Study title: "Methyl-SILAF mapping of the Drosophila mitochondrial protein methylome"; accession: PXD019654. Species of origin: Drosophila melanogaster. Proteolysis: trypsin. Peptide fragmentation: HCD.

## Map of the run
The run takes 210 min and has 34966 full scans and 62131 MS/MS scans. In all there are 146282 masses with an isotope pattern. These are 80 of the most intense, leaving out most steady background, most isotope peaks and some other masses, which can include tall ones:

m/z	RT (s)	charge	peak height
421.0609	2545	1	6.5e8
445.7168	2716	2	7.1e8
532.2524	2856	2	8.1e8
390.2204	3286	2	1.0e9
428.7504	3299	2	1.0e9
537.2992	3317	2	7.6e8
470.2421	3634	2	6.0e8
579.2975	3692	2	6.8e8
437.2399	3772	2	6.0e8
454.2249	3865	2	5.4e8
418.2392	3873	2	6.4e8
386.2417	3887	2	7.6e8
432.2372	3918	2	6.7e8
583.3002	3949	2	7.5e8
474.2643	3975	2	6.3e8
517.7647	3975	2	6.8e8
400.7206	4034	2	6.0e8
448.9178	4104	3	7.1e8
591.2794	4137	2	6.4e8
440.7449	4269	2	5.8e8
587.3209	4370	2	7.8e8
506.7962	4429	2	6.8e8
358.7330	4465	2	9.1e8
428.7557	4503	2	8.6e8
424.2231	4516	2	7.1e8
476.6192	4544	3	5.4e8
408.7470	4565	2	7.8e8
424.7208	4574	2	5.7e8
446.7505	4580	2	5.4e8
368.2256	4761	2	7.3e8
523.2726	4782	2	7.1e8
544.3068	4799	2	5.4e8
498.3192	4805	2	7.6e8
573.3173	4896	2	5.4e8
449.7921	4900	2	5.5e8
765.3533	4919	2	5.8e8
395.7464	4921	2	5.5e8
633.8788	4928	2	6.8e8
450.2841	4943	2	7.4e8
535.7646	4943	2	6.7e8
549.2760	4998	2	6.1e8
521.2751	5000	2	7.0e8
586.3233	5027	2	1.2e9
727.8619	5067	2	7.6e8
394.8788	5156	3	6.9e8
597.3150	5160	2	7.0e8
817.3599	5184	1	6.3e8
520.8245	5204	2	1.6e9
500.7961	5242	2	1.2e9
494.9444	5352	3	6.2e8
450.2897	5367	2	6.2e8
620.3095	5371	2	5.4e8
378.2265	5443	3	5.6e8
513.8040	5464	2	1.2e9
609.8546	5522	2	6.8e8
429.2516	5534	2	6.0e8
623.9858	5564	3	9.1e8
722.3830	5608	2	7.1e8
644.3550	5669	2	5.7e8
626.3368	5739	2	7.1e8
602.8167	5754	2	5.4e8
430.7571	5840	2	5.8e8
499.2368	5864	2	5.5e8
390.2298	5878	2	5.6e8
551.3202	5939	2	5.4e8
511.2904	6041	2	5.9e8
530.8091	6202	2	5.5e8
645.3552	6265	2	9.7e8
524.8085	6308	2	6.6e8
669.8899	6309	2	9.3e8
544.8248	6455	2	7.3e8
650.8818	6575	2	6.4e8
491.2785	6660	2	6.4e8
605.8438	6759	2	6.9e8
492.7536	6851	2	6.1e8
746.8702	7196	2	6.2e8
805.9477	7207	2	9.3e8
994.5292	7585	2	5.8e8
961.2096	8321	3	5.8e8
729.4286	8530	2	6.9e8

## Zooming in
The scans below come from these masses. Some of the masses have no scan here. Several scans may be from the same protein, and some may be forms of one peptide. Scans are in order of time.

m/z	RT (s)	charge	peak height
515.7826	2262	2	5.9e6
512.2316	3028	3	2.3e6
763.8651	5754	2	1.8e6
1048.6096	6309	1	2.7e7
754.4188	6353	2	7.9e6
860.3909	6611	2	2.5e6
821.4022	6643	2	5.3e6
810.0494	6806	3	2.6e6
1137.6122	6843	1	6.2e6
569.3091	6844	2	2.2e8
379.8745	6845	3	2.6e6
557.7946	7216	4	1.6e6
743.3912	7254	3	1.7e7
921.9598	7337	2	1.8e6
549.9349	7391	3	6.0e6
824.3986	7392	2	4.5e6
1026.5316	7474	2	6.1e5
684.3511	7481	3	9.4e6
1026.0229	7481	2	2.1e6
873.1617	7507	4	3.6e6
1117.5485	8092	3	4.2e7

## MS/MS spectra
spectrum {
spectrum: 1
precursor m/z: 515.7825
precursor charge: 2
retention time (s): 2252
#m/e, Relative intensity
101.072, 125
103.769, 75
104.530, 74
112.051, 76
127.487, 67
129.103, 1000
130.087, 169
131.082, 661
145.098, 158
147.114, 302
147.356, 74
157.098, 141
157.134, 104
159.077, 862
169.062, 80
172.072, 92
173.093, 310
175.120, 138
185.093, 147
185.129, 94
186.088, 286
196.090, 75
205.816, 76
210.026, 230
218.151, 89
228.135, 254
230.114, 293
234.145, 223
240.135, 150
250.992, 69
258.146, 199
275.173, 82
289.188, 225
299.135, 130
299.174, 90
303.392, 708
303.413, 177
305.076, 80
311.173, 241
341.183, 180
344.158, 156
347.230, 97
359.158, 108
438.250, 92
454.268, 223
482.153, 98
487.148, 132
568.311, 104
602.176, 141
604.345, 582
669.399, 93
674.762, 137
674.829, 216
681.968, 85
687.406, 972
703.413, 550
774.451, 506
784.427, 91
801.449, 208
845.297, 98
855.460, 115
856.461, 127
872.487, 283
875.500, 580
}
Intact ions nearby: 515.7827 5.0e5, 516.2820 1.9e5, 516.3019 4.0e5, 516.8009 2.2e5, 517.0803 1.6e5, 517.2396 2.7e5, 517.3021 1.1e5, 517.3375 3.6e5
Candidates, best first:
#1 SAANPDKISK, probability 0.99
Peak labels:
m/z 129.103: y1-H2O
m/z 130.087: y1-NH3
m/z 131.082: a2
m/z 147.114: y1
m/z 159.077: b2
m/z 230.114: b3
m/z 234.145: y2
m/z 341.183: int PDK
m/z 344.158: b4
m/z 347.230: y3
m/z 454.268: int PDKI
m/z 669.399: y6-H2O
m/z 687.406: y6
m/z 784.427: y7-NH3
m/z 801.449: y7
m/z 855.460: y8-NH3
m/z 872.487: y8

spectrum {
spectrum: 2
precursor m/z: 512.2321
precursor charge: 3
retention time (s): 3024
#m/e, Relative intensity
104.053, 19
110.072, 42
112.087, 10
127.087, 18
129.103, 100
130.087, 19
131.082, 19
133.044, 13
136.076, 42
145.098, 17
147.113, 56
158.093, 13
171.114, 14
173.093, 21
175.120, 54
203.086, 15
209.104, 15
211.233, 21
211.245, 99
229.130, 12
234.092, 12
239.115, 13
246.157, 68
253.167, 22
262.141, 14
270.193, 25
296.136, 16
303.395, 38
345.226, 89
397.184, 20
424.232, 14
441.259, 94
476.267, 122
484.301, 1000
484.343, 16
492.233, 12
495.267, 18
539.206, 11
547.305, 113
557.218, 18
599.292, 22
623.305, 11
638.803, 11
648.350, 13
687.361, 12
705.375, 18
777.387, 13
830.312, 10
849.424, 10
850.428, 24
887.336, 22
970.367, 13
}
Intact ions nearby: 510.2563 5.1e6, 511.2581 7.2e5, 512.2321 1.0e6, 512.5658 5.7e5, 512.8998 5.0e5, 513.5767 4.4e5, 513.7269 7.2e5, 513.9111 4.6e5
Candidates, best first:
#1 SAHTC(+57.02)TGDGTAMVAR, probability 0.99
Peak labels:
m/z 104.053: imm M
m/z 110.072: imm H
m/z 112.087: imm R-NH3
m/z 131.082: a2
m/z 133.044: imm C(cam)
m/z 158.093: y1-NH3
m/z 175.120: y1
m/z 229.130: y2-NH3
m/z 246.157: y2
m/z 296.136: b3
m/z 345.226: y3
m/z 397.184: b4
m/z 476.267: y4
m/z 539.206: b5-H2O
m/z 547.305: y5
m/z 557.218: b5
m/z 648.350: y6
m/z 687.361: y7-H2O
m/z 705.375: y7
m/z 830.312: b8
m/z 887.336: b9
m/z 970.367: b10-H2O

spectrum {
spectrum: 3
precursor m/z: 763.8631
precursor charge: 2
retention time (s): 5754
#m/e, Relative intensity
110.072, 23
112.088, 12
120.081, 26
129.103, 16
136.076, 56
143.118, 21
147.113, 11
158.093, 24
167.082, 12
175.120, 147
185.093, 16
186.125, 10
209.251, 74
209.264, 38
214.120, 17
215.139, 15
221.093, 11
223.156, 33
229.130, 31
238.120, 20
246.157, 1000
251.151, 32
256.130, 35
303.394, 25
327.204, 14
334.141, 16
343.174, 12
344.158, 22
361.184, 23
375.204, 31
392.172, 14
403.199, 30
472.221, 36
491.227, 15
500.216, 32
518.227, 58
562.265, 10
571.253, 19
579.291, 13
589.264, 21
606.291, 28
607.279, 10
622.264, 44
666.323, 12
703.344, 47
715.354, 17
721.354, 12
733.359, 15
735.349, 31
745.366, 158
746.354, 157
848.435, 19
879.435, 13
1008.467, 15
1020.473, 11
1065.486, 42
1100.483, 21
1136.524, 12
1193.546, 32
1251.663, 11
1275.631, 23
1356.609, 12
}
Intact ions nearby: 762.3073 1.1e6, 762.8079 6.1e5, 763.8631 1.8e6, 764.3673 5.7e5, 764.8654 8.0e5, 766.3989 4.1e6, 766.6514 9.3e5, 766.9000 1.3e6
Candidates, best first:
#1 GIYGAGC(+57.02)LITEGC(+57.02)R, probability 0.99
Peak labels:
m/z 112.088: imm R-NH3
m/z 136.076: imm Y
m/z 143.118: a2
m/z 158.093: y1-NH3
m/z 175.120: y1
m/z 392.172: y3
m/z 622.264: y5
m/z 735.349: y6
m/z 848.435: y7
m/z 1008.467: y8
m/z 1065.486: y9
m/z 1136.524: y10
m/z 1193.546: y11
m/z 1356.609: y12

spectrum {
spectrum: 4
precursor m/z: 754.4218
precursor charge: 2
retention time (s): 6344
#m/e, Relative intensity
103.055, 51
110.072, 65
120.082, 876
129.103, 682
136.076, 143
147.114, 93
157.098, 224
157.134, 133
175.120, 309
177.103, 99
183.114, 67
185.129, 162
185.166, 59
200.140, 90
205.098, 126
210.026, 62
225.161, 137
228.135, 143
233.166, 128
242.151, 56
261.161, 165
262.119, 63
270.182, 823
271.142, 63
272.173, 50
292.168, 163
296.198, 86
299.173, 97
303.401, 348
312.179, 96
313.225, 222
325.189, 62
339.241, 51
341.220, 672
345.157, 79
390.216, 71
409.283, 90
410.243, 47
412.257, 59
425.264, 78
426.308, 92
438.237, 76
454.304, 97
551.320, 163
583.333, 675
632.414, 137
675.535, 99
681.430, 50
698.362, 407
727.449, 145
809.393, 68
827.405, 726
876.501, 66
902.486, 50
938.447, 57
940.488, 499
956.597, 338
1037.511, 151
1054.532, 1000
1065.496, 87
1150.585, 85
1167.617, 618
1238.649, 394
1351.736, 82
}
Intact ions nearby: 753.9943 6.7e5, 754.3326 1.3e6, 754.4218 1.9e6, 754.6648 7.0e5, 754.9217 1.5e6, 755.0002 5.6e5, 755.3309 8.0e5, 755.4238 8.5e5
Candidates, best first:
#1 GVLALNLEDGTLHR, probability 0.99
Peak labels:
m/z 110.072: imm H
m/z 129.103: a2
m/z 157.098: b2
m/z 157.134: int LA-CO
m/z 175.120: y1
m/z 185.129: int LA
m/z 200.140: int LN-CO
m/z 228.135: int LN
m/z 270.182: b3
m/z 299.173: int ALN
m/z 312.179: y2
m/z 313.225: a4
m/z 341.220: b4
m/z 412.257: int LALN
m/z 425.264: y3
m/z 426.308: a5
m/z 454.304: b5
m/z 551.320: b6-NH3
m/z 583.333: y5
m/z 681.430: b7
m/z 698.362: y6
m/z 809.393: y7-H2O
m/z 827.405: y7
m/z 940.488: y8
m/z 1037.511: y9-NH3
m/z 1054.532: y9
m/z 1150.585: y10-NH3
m/z 1167.617: y10
m/z 1238.649: y11
m/z 1351.736: y12

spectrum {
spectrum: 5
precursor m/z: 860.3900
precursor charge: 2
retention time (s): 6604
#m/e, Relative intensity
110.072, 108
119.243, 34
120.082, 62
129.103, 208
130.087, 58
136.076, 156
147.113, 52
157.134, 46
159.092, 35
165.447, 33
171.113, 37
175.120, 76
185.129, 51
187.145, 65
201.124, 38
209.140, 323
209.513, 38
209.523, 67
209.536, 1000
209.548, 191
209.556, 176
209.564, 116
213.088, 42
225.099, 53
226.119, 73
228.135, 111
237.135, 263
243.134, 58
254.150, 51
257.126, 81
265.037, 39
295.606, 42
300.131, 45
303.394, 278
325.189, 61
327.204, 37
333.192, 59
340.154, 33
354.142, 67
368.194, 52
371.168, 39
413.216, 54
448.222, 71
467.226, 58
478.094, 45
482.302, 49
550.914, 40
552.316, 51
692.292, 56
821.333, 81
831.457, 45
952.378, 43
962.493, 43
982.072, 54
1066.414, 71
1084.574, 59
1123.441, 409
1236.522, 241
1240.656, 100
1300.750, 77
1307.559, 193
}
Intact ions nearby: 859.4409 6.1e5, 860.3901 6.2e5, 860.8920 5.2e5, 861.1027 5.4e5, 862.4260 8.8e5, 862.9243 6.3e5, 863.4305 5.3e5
Candidates, best first:
#1 GGINAALGNMEEDDWK, probability 0.99
Peak labels:
m/z 129.103: y1-H2O
m/z 130.087: y1-NH3
m/z 147.113: y1
m/z 159.092: imm W
m/z 228.135: b3
m/z 257.126: int NAA
m/z 333.192: y2
m/z 413.216: b5
m/z 448.222: y3
m/z 467.226: b6-NH3
m/z 692.292: y5
m/z 821.333: y6
m/z 952.378: y7
m/z 1066.414: y8
m/z 1123.441: y9
m/z 1236.522: y10
m/z 1307.559: y11

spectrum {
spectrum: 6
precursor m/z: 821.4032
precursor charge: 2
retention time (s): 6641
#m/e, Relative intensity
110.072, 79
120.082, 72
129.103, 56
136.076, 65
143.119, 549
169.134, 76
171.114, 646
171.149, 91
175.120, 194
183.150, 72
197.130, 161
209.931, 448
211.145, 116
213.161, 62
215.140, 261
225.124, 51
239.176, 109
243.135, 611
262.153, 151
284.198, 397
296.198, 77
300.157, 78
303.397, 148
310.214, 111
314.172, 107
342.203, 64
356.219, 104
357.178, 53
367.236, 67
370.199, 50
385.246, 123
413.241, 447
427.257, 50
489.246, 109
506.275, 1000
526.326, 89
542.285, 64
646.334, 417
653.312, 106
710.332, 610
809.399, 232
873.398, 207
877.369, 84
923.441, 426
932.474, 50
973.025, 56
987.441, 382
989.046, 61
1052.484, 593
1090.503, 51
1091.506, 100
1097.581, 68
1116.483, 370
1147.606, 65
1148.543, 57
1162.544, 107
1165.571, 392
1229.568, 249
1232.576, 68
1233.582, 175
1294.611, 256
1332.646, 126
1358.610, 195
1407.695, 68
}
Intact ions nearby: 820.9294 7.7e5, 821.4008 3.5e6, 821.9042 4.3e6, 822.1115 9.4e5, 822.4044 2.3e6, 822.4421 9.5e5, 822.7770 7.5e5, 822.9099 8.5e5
Candidates, best first:
#1 AVIELENYGM(+15.99)PFSR, probability 0.99
Peak labels:
m/z 120.082: imm F
m/z 136.076: imm Y
m/z 143.119: a2
m/z 171.114: b2
m/z 175.120: y1
m/z 213.161: int VI
m/z 215.140: int IE-CO
m/z 225.124: int IE-H2O
m/z 243.135: int IE
m/z 262.153: y2
m/z 284.198: b3
m/z 342.203: int VIE
m/z 356.219: int IEL
m/z 357.178: int LEN
m/z 385.246: a4
m/z 413.241: b4
m/z 489.246: y4-NH3
m/z 506.275: y4
m/z 526.326: b5
m/z 646.334: y6-CH4SO
m/z 653.312: y5
m/z 710.332: y6
m/z 809.399: y7-CH4SO
m/z 873.398: y7
m/z 923.441: y8-CH4SO
m/z 932.474: b8
m/z 987.441: y8
m/z 1052.484: y9-CH4SO
m/z 1116.483: y9
m/z 1165.571: y10-CH4SO
m/z 1229.568: y10
m/z 1233.582: b11
m/z 1294.611: y11-CH4SO
m/z 1358.610: y11
m/z 1407.695: y12-CH4SO

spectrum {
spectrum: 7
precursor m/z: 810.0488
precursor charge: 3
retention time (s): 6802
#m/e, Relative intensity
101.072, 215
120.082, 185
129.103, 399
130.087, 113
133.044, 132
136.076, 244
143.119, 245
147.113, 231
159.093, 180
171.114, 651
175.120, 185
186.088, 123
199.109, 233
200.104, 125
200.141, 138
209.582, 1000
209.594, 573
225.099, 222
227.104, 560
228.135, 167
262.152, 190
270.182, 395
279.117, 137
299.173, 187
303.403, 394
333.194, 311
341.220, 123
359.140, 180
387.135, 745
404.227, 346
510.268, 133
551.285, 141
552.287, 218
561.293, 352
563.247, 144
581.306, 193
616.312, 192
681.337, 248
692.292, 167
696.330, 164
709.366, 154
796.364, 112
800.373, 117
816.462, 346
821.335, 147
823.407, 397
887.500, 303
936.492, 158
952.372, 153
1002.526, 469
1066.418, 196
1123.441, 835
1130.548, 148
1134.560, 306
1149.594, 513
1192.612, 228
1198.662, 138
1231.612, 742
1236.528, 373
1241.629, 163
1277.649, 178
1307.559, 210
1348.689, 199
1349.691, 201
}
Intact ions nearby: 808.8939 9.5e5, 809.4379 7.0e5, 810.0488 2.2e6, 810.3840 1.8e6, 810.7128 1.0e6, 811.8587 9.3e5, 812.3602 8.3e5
Compared with scan 5, the neutral mass is about 708.36 Da heavier. Recurring here: scan 5's y2, y5, y6, y7, y8, y9, y10 and y11. Moved by the same mass: that scan's b3 to 936.492 (b10 here).
Candidates, best first:
#1 SHTIAAQGGINAALGNMEEDDWK, probability 0.99
Peak labels:
m/z 101.072: imm Q
m/z 129.103: y1-H2O
m/z 130.087: y1-NH3
m/z 147.113: y1
m/z 159.093: imm W
m/z 225.099: b2
m/z 228.135: int GGI
m/z 299.173: int INA
m/z 333.194: y2
m/z 510.268: b5
m/z 552.287: b12-H2O++
m/z 561.293: b12++
m/z 563.247: y4
m/z 581.306: b6
m/z 692.292: y5
m/z 709.366: b7
m/z 821.335: y6
m/z 823.407: b9
m/z 936.492: b10
m/z 952.372: y7
m/z 1066.418: y8
m/z 1123.441: y9
m/z 1192.612: b13
m/z 1236.528: y10
m/z 1307.559: y11

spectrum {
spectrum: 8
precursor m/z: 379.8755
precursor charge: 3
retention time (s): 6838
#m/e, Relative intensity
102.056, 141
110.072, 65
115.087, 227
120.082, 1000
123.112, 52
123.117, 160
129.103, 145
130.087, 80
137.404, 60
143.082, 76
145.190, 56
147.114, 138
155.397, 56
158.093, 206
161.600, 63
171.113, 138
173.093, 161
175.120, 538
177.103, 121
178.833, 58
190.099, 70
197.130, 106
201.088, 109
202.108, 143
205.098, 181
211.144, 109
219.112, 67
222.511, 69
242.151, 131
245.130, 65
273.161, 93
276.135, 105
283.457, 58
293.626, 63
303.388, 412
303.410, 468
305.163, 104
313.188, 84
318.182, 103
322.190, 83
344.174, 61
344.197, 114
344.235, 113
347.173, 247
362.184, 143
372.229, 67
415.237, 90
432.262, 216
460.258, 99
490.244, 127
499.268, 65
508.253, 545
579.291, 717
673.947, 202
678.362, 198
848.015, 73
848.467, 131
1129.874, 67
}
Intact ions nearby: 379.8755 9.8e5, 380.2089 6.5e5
Candidates, best first:
#1 AAFGLVAEGFR, probability 0.99
Peak labels:
m/z 102.056: imm E
m/z 115.087: a2
m/z 120.082: imm F
m/z 143.082: b2
m/z 158.093: y1-NH3
m/z 161.600: y2++
m/z 171.113: int GL
m/z 173.093: int AE-CO
m/z 175.120: y1
m/z 177.103: int FG-CO
m/z 201.088: int AE
m/z 205.098: int FG
m/z 219.112: int AF
m/z 276.135: int AFG
m/z 305.163: y2-NH3
m/z 318.182: int FGL
m/z 322.190: y2
m/z 347.173: b4
m/z 362.184: y3-NH3
m/z 432.262: a5
m/z 460.258: b5
m/z 490.244: y4-H2O
m/z 508.253: y4
m/z 579.291: y5
m/z 678.362: y6
m/z 848.467: y8

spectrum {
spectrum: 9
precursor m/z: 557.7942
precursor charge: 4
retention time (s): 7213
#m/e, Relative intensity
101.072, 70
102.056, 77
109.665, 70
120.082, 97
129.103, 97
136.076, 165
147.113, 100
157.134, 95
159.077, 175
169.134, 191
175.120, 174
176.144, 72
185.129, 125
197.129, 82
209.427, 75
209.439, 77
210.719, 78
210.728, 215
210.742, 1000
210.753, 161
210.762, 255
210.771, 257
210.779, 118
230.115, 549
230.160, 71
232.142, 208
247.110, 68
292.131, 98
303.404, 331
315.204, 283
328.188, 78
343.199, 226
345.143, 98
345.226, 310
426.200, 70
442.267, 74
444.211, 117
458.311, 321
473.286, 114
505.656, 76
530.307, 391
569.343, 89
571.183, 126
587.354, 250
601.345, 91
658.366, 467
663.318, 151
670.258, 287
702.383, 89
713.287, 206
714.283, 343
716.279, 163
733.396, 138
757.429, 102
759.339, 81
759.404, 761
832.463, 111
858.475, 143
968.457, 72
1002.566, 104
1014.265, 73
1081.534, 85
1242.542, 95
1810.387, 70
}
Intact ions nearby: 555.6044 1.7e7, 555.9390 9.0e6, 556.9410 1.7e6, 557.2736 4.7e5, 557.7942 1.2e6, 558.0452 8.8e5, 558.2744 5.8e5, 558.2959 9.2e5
Candidates, best first:
#1 QYPVVDHAYDAIVVGAGGAGLR, probability 0.90
Peak labels:
m/z 101.072: a1
m/z 136.076: imm Y
m/z 175.120: y1
m/z 292.131: b2
m/z 345.226: y3
m/z 473.286: y5
m/z 530.307: y6
m/z 601.345: y7
m/z 658.366: y8
m/z 757.429: y9
m/z 1242.542: b11-NH3

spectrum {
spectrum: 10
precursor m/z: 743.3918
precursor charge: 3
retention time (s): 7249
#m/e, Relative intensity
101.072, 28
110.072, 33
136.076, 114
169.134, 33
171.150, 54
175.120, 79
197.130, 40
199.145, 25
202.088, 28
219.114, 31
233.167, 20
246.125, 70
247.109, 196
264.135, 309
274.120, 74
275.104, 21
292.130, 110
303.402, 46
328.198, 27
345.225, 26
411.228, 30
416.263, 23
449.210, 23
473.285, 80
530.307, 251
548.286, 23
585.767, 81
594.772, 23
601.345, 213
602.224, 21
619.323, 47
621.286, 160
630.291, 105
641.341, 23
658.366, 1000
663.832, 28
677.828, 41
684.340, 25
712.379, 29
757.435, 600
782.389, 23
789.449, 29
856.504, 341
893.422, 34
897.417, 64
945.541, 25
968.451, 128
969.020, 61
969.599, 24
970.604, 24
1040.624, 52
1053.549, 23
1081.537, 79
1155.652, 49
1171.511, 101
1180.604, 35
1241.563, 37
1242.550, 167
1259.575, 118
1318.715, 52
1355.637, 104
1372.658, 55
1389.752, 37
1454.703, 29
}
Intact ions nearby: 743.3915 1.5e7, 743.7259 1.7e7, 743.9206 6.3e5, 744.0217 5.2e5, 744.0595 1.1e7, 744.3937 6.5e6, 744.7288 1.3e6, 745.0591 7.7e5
The same neutral mass as scan 9, at another charge. Recurring here: that scan's b2, y1, y3, y5, y6, y7, y8 and y9.
Candidates, best first:
#1 QYPVVDHAYDAIVVGAGGAGLR, probability 0.99
Peak labels:
m/z 101.072: a1
m/z 110.072: imm H
m/z 136.076: imm Y
m/z 169.134: int PV-CO
m/z 171.150: int VV-CO
m/z 175.120: y1
m/z 197.130: int PV
m/z 199.145: int VV
m/z 264.135: a2
m/z 274.120: b2-H2O
m/z 275.104: b2-NH3
m/z 292.130: b2
m/z 328.198: y3-NH3
m/z 345.225: y3
m/z 411.228: int PVVD
m/z 416.263: y4
m/z 473.285: y5
m/z 530.307: y6
m/z 548.286: int PVVDH
m/z 585.767: b10-H2O++
m/z 594.772: b10++
m/z 601.345: y7
m/z 619.323: int PVVDHA
m/z 621.286: b11-H2O++
m/z 630.291: b11++
m/z 641.341: y8-NH3
m/z 658.366: y8
m/z 677.828: b12-H2O++
m/z 684.340: b6-H2O
m/z 757.435: y9
m/z 856.504: y10
m/z 893.422: b8-NH3
m/z 969.020: y20++
m/z 1040.624: y12
m/z 1155.652: y13
m/z 1171.511: b10-NH3
m/z 1241.563: b11-H2O
m/z 1242.550: b11-NH3
m/z 1259.575: b11
m/z 1318.715: y14
m/z 1355.637: b12-NH3
m/z 1372.658: b12
m/z 1389.752: y15
m/z 1454.703: b13-NH3

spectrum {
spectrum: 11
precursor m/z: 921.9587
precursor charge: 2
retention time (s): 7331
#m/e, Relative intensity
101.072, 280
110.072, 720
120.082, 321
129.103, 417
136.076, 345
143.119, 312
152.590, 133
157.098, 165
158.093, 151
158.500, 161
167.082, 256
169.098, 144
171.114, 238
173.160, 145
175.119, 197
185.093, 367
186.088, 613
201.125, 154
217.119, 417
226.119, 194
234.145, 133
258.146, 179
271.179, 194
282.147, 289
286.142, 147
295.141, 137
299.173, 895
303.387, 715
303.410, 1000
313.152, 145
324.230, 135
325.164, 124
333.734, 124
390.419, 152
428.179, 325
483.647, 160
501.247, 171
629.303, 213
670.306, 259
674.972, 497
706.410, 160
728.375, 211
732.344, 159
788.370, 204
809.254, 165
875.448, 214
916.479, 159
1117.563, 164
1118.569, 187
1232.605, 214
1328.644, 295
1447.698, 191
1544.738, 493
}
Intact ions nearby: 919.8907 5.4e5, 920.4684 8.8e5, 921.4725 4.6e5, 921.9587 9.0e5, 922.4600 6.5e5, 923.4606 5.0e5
Candidates, best first:
#1 QGLPSQDLEFVQFHPT, probability 0.99
Peak labels:
m/z 101.072: a1
m/z 110.072: imm H
m/z 120.082: imm F
m/z 158.093: a2
m/z 186.088: b2
m/z 217.119: y2
m/z 271.179: a3
m/z 282.147: b3-NH3
m/z 295.141: int PSQ-H2O
m/z 299.173: b3
m/z 313.152: int PSQ
m/z 428.179: int PSQD
m/z 501.247: y4
m/z 629.303: y5
m/z 670.306: int PSQDLE
m/z 728.375: y6
m/z 875.448: y7
m/z 1117.563: y9
m/z 1118.569: y9 13C
m/z 1232.605: y10
m/z 1447.698: y12
m/z 1544.738: y13

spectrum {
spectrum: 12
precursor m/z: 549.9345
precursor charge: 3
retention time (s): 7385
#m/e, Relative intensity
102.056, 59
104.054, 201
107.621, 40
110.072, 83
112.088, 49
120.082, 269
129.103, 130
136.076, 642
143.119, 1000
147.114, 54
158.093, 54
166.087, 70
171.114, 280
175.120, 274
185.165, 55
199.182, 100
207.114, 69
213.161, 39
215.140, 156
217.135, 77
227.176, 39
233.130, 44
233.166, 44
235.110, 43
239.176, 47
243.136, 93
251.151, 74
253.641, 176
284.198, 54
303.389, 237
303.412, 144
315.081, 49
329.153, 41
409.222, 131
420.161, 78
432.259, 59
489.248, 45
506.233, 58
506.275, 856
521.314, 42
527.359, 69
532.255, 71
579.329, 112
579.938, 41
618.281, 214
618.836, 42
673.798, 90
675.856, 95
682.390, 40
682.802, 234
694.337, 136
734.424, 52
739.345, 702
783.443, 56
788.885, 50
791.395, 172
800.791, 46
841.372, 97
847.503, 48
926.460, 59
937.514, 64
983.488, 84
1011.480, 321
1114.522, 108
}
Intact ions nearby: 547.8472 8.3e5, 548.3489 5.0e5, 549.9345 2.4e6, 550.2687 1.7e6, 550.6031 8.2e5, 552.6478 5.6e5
Against scan 6, this peptide measures about 5.99 Da heavier. The peaks in common include scan 6's b2, b3, y1 and y4.
Candidates, best first:
#1 AVIELENYGMPFSR, carrying a sodium ion in place of a proton (+21.982 Da) at an undetermined site, probability 0.90
Peak labels:
m/z 102.056: imm E
m/z 104.054: imm M
m/z 112.088: imm R-NH3
m/z 120.082: imm F
m/z 136.076: imm Y
m/z 143.119: a2
m/z 158.093: y1-NH3
m/z 171.114: b2
m/z 175.120: y1
m/z 185.165: int VI-CO
m/z 207.114: int FS-CO
m/z 213.161: int VI
m/z 215.140: int IE-CO
m/z 235.110: int FS
m/z 243.136: int IE
m/z 253.641: y4++
m/z 284.198: b3
m/z 409.222: y3
m/z 489.248: y4-NH3
m/z 506.275: y4
m/z 618.281: y10++
m/z 673.798: y11-H2O++
m/z 682.802: y11++
m/z 694.337: y6
m/z 739.345: y12++
m/z 788.885: y13++
m/z 791.395: b7
m/z 983.488: a9
m/z 1011.480: b9

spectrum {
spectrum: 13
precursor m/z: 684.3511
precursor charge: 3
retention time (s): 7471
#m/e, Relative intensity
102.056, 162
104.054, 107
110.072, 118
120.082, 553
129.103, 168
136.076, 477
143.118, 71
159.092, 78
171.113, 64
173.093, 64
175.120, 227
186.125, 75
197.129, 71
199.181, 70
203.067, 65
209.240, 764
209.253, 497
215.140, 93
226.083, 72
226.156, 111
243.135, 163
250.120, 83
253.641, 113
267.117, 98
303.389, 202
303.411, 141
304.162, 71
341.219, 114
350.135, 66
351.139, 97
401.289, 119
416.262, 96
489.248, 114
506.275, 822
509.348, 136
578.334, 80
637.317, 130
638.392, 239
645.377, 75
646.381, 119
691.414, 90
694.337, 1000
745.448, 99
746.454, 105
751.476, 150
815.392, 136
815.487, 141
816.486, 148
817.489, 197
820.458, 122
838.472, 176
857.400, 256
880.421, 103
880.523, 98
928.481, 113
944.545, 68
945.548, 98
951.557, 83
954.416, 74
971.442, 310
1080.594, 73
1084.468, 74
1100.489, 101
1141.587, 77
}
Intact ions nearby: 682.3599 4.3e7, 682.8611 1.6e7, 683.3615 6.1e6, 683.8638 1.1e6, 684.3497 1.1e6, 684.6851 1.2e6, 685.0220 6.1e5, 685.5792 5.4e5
Relative to scan 12, the neutral mass is about 403.25 Da heavier. Recurring here: that scan's y1, y4, y4++ and y6.
Candidates, best first:
#1 EAPKAVIELENYGMPFSR, probability 0.90
Peak labels:
m/z 102.056: a1
m/z 104.054: imm M
m/z 120.082: imm F
m/z 136.076: imm Y
m/z 143.118: int AV-CO
m/z 171.113: int AV
m/z 173.093: a2
m/z 175.120: y1
m/z 215.140: int IE-CO
m/z 226.156: int PK
m/z 243.135: int IE
m/z 253.641: y4++
m/z 489.248: y4-NH3
m/z 506.275: y4
m/z 509.348: int PKAVI
m/z 578.334: b6-H2O
m/z 637.317: y5
m/z 638.392: int PKAVIE
m/z 691.414: b7-H2O
m/z 694.337: y6
m/z 820.458: b8-H2O
m/z 838.472: b8
m/z 857.400: y7
m/z 951.557: b9
m/z 954.416: y8-NH3
m/z 971.442: y8
m/z 1080.594: b10
m/z 1100.489: y9

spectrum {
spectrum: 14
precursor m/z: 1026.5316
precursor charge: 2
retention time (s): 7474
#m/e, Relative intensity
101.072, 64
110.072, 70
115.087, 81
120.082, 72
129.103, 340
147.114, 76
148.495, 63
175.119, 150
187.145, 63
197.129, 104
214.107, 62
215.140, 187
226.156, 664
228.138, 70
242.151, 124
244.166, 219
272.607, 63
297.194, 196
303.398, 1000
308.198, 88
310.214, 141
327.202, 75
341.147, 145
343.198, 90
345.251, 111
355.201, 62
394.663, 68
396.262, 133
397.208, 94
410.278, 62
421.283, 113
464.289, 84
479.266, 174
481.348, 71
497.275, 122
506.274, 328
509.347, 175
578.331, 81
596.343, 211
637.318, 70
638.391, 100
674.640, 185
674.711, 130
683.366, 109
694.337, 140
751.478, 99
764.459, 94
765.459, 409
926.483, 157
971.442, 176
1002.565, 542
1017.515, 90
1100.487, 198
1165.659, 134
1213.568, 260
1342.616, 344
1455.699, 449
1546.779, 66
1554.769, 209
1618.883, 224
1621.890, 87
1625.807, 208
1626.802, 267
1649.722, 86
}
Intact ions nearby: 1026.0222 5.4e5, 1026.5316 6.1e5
Candidates, best first:
#1 EAPKAVIELENYGMPFSR picked at isotope +1, probability 0.90
Peak labels:
m/z 120.082: imm F
m/z 175.119: y1
m/z 297.194: int APK
m/z 396.262: int PKAV
m/z 479.266: b5-H2O
m/z 497.275: b5
m/z 506.274: y4
m/z 509.347: int PKAVI
m/z 578.331: b6-H2O
m/z 596.343: b6
m/z 637.318: y5
m/z 638.391: int PKAVIE
m/z 694.337: y6
m/z 971.442: y8
m/z 1017.515: parent-NH3++
m/z 1100.487: y9
m/z 1213.568: y10
m/z 1342.616: y11
m/z 1455.699: y12
m/z 1554.769: y13
m/z 1625.807: y14
m/z 1626.802: y14 13C

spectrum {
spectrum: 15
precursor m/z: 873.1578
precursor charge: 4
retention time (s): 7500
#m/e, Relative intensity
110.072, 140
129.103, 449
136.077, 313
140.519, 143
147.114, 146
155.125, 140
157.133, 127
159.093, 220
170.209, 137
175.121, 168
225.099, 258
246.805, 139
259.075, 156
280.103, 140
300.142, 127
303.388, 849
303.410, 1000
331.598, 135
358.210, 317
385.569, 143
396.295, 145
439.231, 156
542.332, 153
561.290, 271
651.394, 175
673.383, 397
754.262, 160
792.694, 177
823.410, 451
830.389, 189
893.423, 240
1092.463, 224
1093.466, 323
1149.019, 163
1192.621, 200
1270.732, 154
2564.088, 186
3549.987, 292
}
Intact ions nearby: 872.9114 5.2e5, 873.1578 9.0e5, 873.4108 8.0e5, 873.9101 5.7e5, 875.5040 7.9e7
Candidates, best first:
#1 SHTIAAQGGINAALGNMEEDDWKWHMYDTVK picked at isotope +1, probability 0.85
#2 anything else, probability 0.15
Peak labels:
m/z 110.072: imm H
m/z 129.103: y1-H2O
m/z 136.077: imm Y
m/z 147.114: y1
m/z 159.093: imm W
m/z 225.099: b2
m/z 439.231: b4
m/z 561.290: b12++
m/z 823.410: b9
m/z 893.423: y7
m/z 1092.463: y17++
m/z 1149.019: y18++
m/z 1192.621: b13

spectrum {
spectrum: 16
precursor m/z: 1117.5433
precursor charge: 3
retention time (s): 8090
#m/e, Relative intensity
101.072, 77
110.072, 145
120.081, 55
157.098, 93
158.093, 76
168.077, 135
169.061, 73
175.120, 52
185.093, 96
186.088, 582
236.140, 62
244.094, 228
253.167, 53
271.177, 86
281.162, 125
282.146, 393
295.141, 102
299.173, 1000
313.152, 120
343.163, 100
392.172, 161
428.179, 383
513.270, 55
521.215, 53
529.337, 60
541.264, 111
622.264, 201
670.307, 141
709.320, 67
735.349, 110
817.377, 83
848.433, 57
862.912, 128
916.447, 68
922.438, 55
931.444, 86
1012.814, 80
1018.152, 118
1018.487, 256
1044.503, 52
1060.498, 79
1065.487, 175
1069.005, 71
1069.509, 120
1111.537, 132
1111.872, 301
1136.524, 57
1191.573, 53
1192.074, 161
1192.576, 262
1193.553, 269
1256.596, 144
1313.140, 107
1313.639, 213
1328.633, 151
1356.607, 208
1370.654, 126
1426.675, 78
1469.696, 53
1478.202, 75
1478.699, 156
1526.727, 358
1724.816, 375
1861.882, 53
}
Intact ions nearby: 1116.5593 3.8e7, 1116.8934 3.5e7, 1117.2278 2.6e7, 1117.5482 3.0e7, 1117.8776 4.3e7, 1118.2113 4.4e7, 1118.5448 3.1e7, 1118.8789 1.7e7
Relative to scan 11, this peptide measures about 1507.71 Da heavier. The peaks in common include that scan's b2 and b3. Moved by the same mass: that scan's y2 to 1724.816 (y16 here).
Candidates, best first:
#1 QGLPSQDLEFVQFHPTGIYGAGC(+57.02)LITEGC(+57.02)R, probability 0.99
Peak labels:
m/z 101.072: a1
m/z 110.072: imm H
m/z 120.081: imm F
m/z 157.098: int PS-CO
m/z 158.093: a2
m/z 168.077: y2++
m/z 169.061: b2-NH3
m/z 175.120: y1
m/z 185.093: int PS
m/z 186.088: b2
m/z 244.094: int QD
m/z 271.177: a3
m/z 281.162: b3-H2O
m/z 282.146: b3-NH3
m/z 295.141: int PSQ-H2O
m/z 299.173: b3
m/z 313.152: int PSQ
m/z 392.172: y3
m/z 428.179: int PSQD
m/z 521.215: y4
m/z 541.264: int PSQDL
m/z 622.264: y5
m/z 670.307: int PSQDLE
m/z 709.320: b7-NH3
m/z 735.349: y6
m/z 848.433: y7
m/z 862.912: y16++
m/z 922.438: y17-H2O++
m/z 931.444: y17++
m/z 1018.152: y27+++
m/z 1018.487: y27+++ 13C
m/z 1060.498: y19-NH3++
m/z 1065.487: y9
m/z 1069.005: y19++
m/z 1069.509: y19++ 13C
m/z 1111.537: parent-H2O+++
m/z 1111.872: parent-NH3+++
m/z 1136.524: y10
m/z 1192.074: y21++
m/z 1192.576: y21++ 13C
m/z 1193.553: y11
m/z 1256.596: y22++
m/z 1313.140: y23++
m/z 1313.639: y23++ 13C
m/z 1356.607: y12
m/z 1370.654: y24++
m/z 1469.696: y13
m/z 1478.202: y26++
m/z 1478.699: y26++ 13C
m/z 1526.727: y14
m/z 1724.816: y16
m/z 1861.882: y17

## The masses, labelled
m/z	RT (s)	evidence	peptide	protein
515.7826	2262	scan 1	SAANPDKISK	SdhA
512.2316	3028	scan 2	SAHTC(+57.02)TGDGTAMVAR	SdhA
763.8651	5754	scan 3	GIYGAGC(+57.02)LITEGC(+57.02)R	SdhA
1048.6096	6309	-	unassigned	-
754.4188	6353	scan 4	GVLALNLEDGTLHR	SdhA
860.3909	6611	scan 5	GGINAALGNMEEDDWK	SdhA
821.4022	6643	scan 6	AVIELENYGM(+15.99)PFSR	SdhA
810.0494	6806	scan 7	SHTIAAQGGINAALGNMEEDDWK	SdhA
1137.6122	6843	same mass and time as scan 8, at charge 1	AAFGLVAEGFR	SdhA
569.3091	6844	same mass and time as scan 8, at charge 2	AAFGLVAEGFR	SdhA
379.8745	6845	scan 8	AAFGLVAEGFR	SdhA
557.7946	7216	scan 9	QYPVVDHAYDAIVVGAGGAGLR	SdhA
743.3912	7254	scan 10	QYPVVDHAYDAIVVGAGGAGLR	SdhA
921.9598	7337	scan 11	QGLPSQDLEFVQFHPT	SdhA
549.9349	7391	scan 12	AVIELENYGMPFSR plus a sodium ion in place of a proton (+21.982 Da), site not determined	SdhA
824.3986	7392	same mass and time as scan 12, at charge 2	AVIELENYGMPFSR with a sodium ion in place of a proton (+21.982 Da); the site is not settled	SdhA
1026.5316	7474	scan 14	EAPKAVIELENYGMPFSR picked at isotope +1	SdhA
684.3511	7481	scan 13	EAPKAVIELENYGMPFSR	SdhA
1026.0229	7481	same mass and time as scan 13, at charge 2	EAPKAVIELENYGMPFSR	SdhA
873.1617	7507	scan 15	SHTIAAQGGINAALGNMEEDDWKWHMYDTVK picked at isotope +1	SdhA
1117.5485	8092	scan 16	QGLPSQDLEFVQFHPTGIYGAGC(+57.02)LITEGC(+57.02)R	SdhA

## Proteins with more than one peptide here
- Scans 1, 2, 3, 4, 5, 6, 7, 8, 9, 10, 11, 12, 13, 14, 15 and 16: 13 peptides of Succinate dehydrogenase [ubiquinone] flavoprotein subunit, mitochondrial (SdhA, Q94523). These scans cover residues 41-83, 95-125, 142-159, 230-243 and 265-309 of its 661 residues.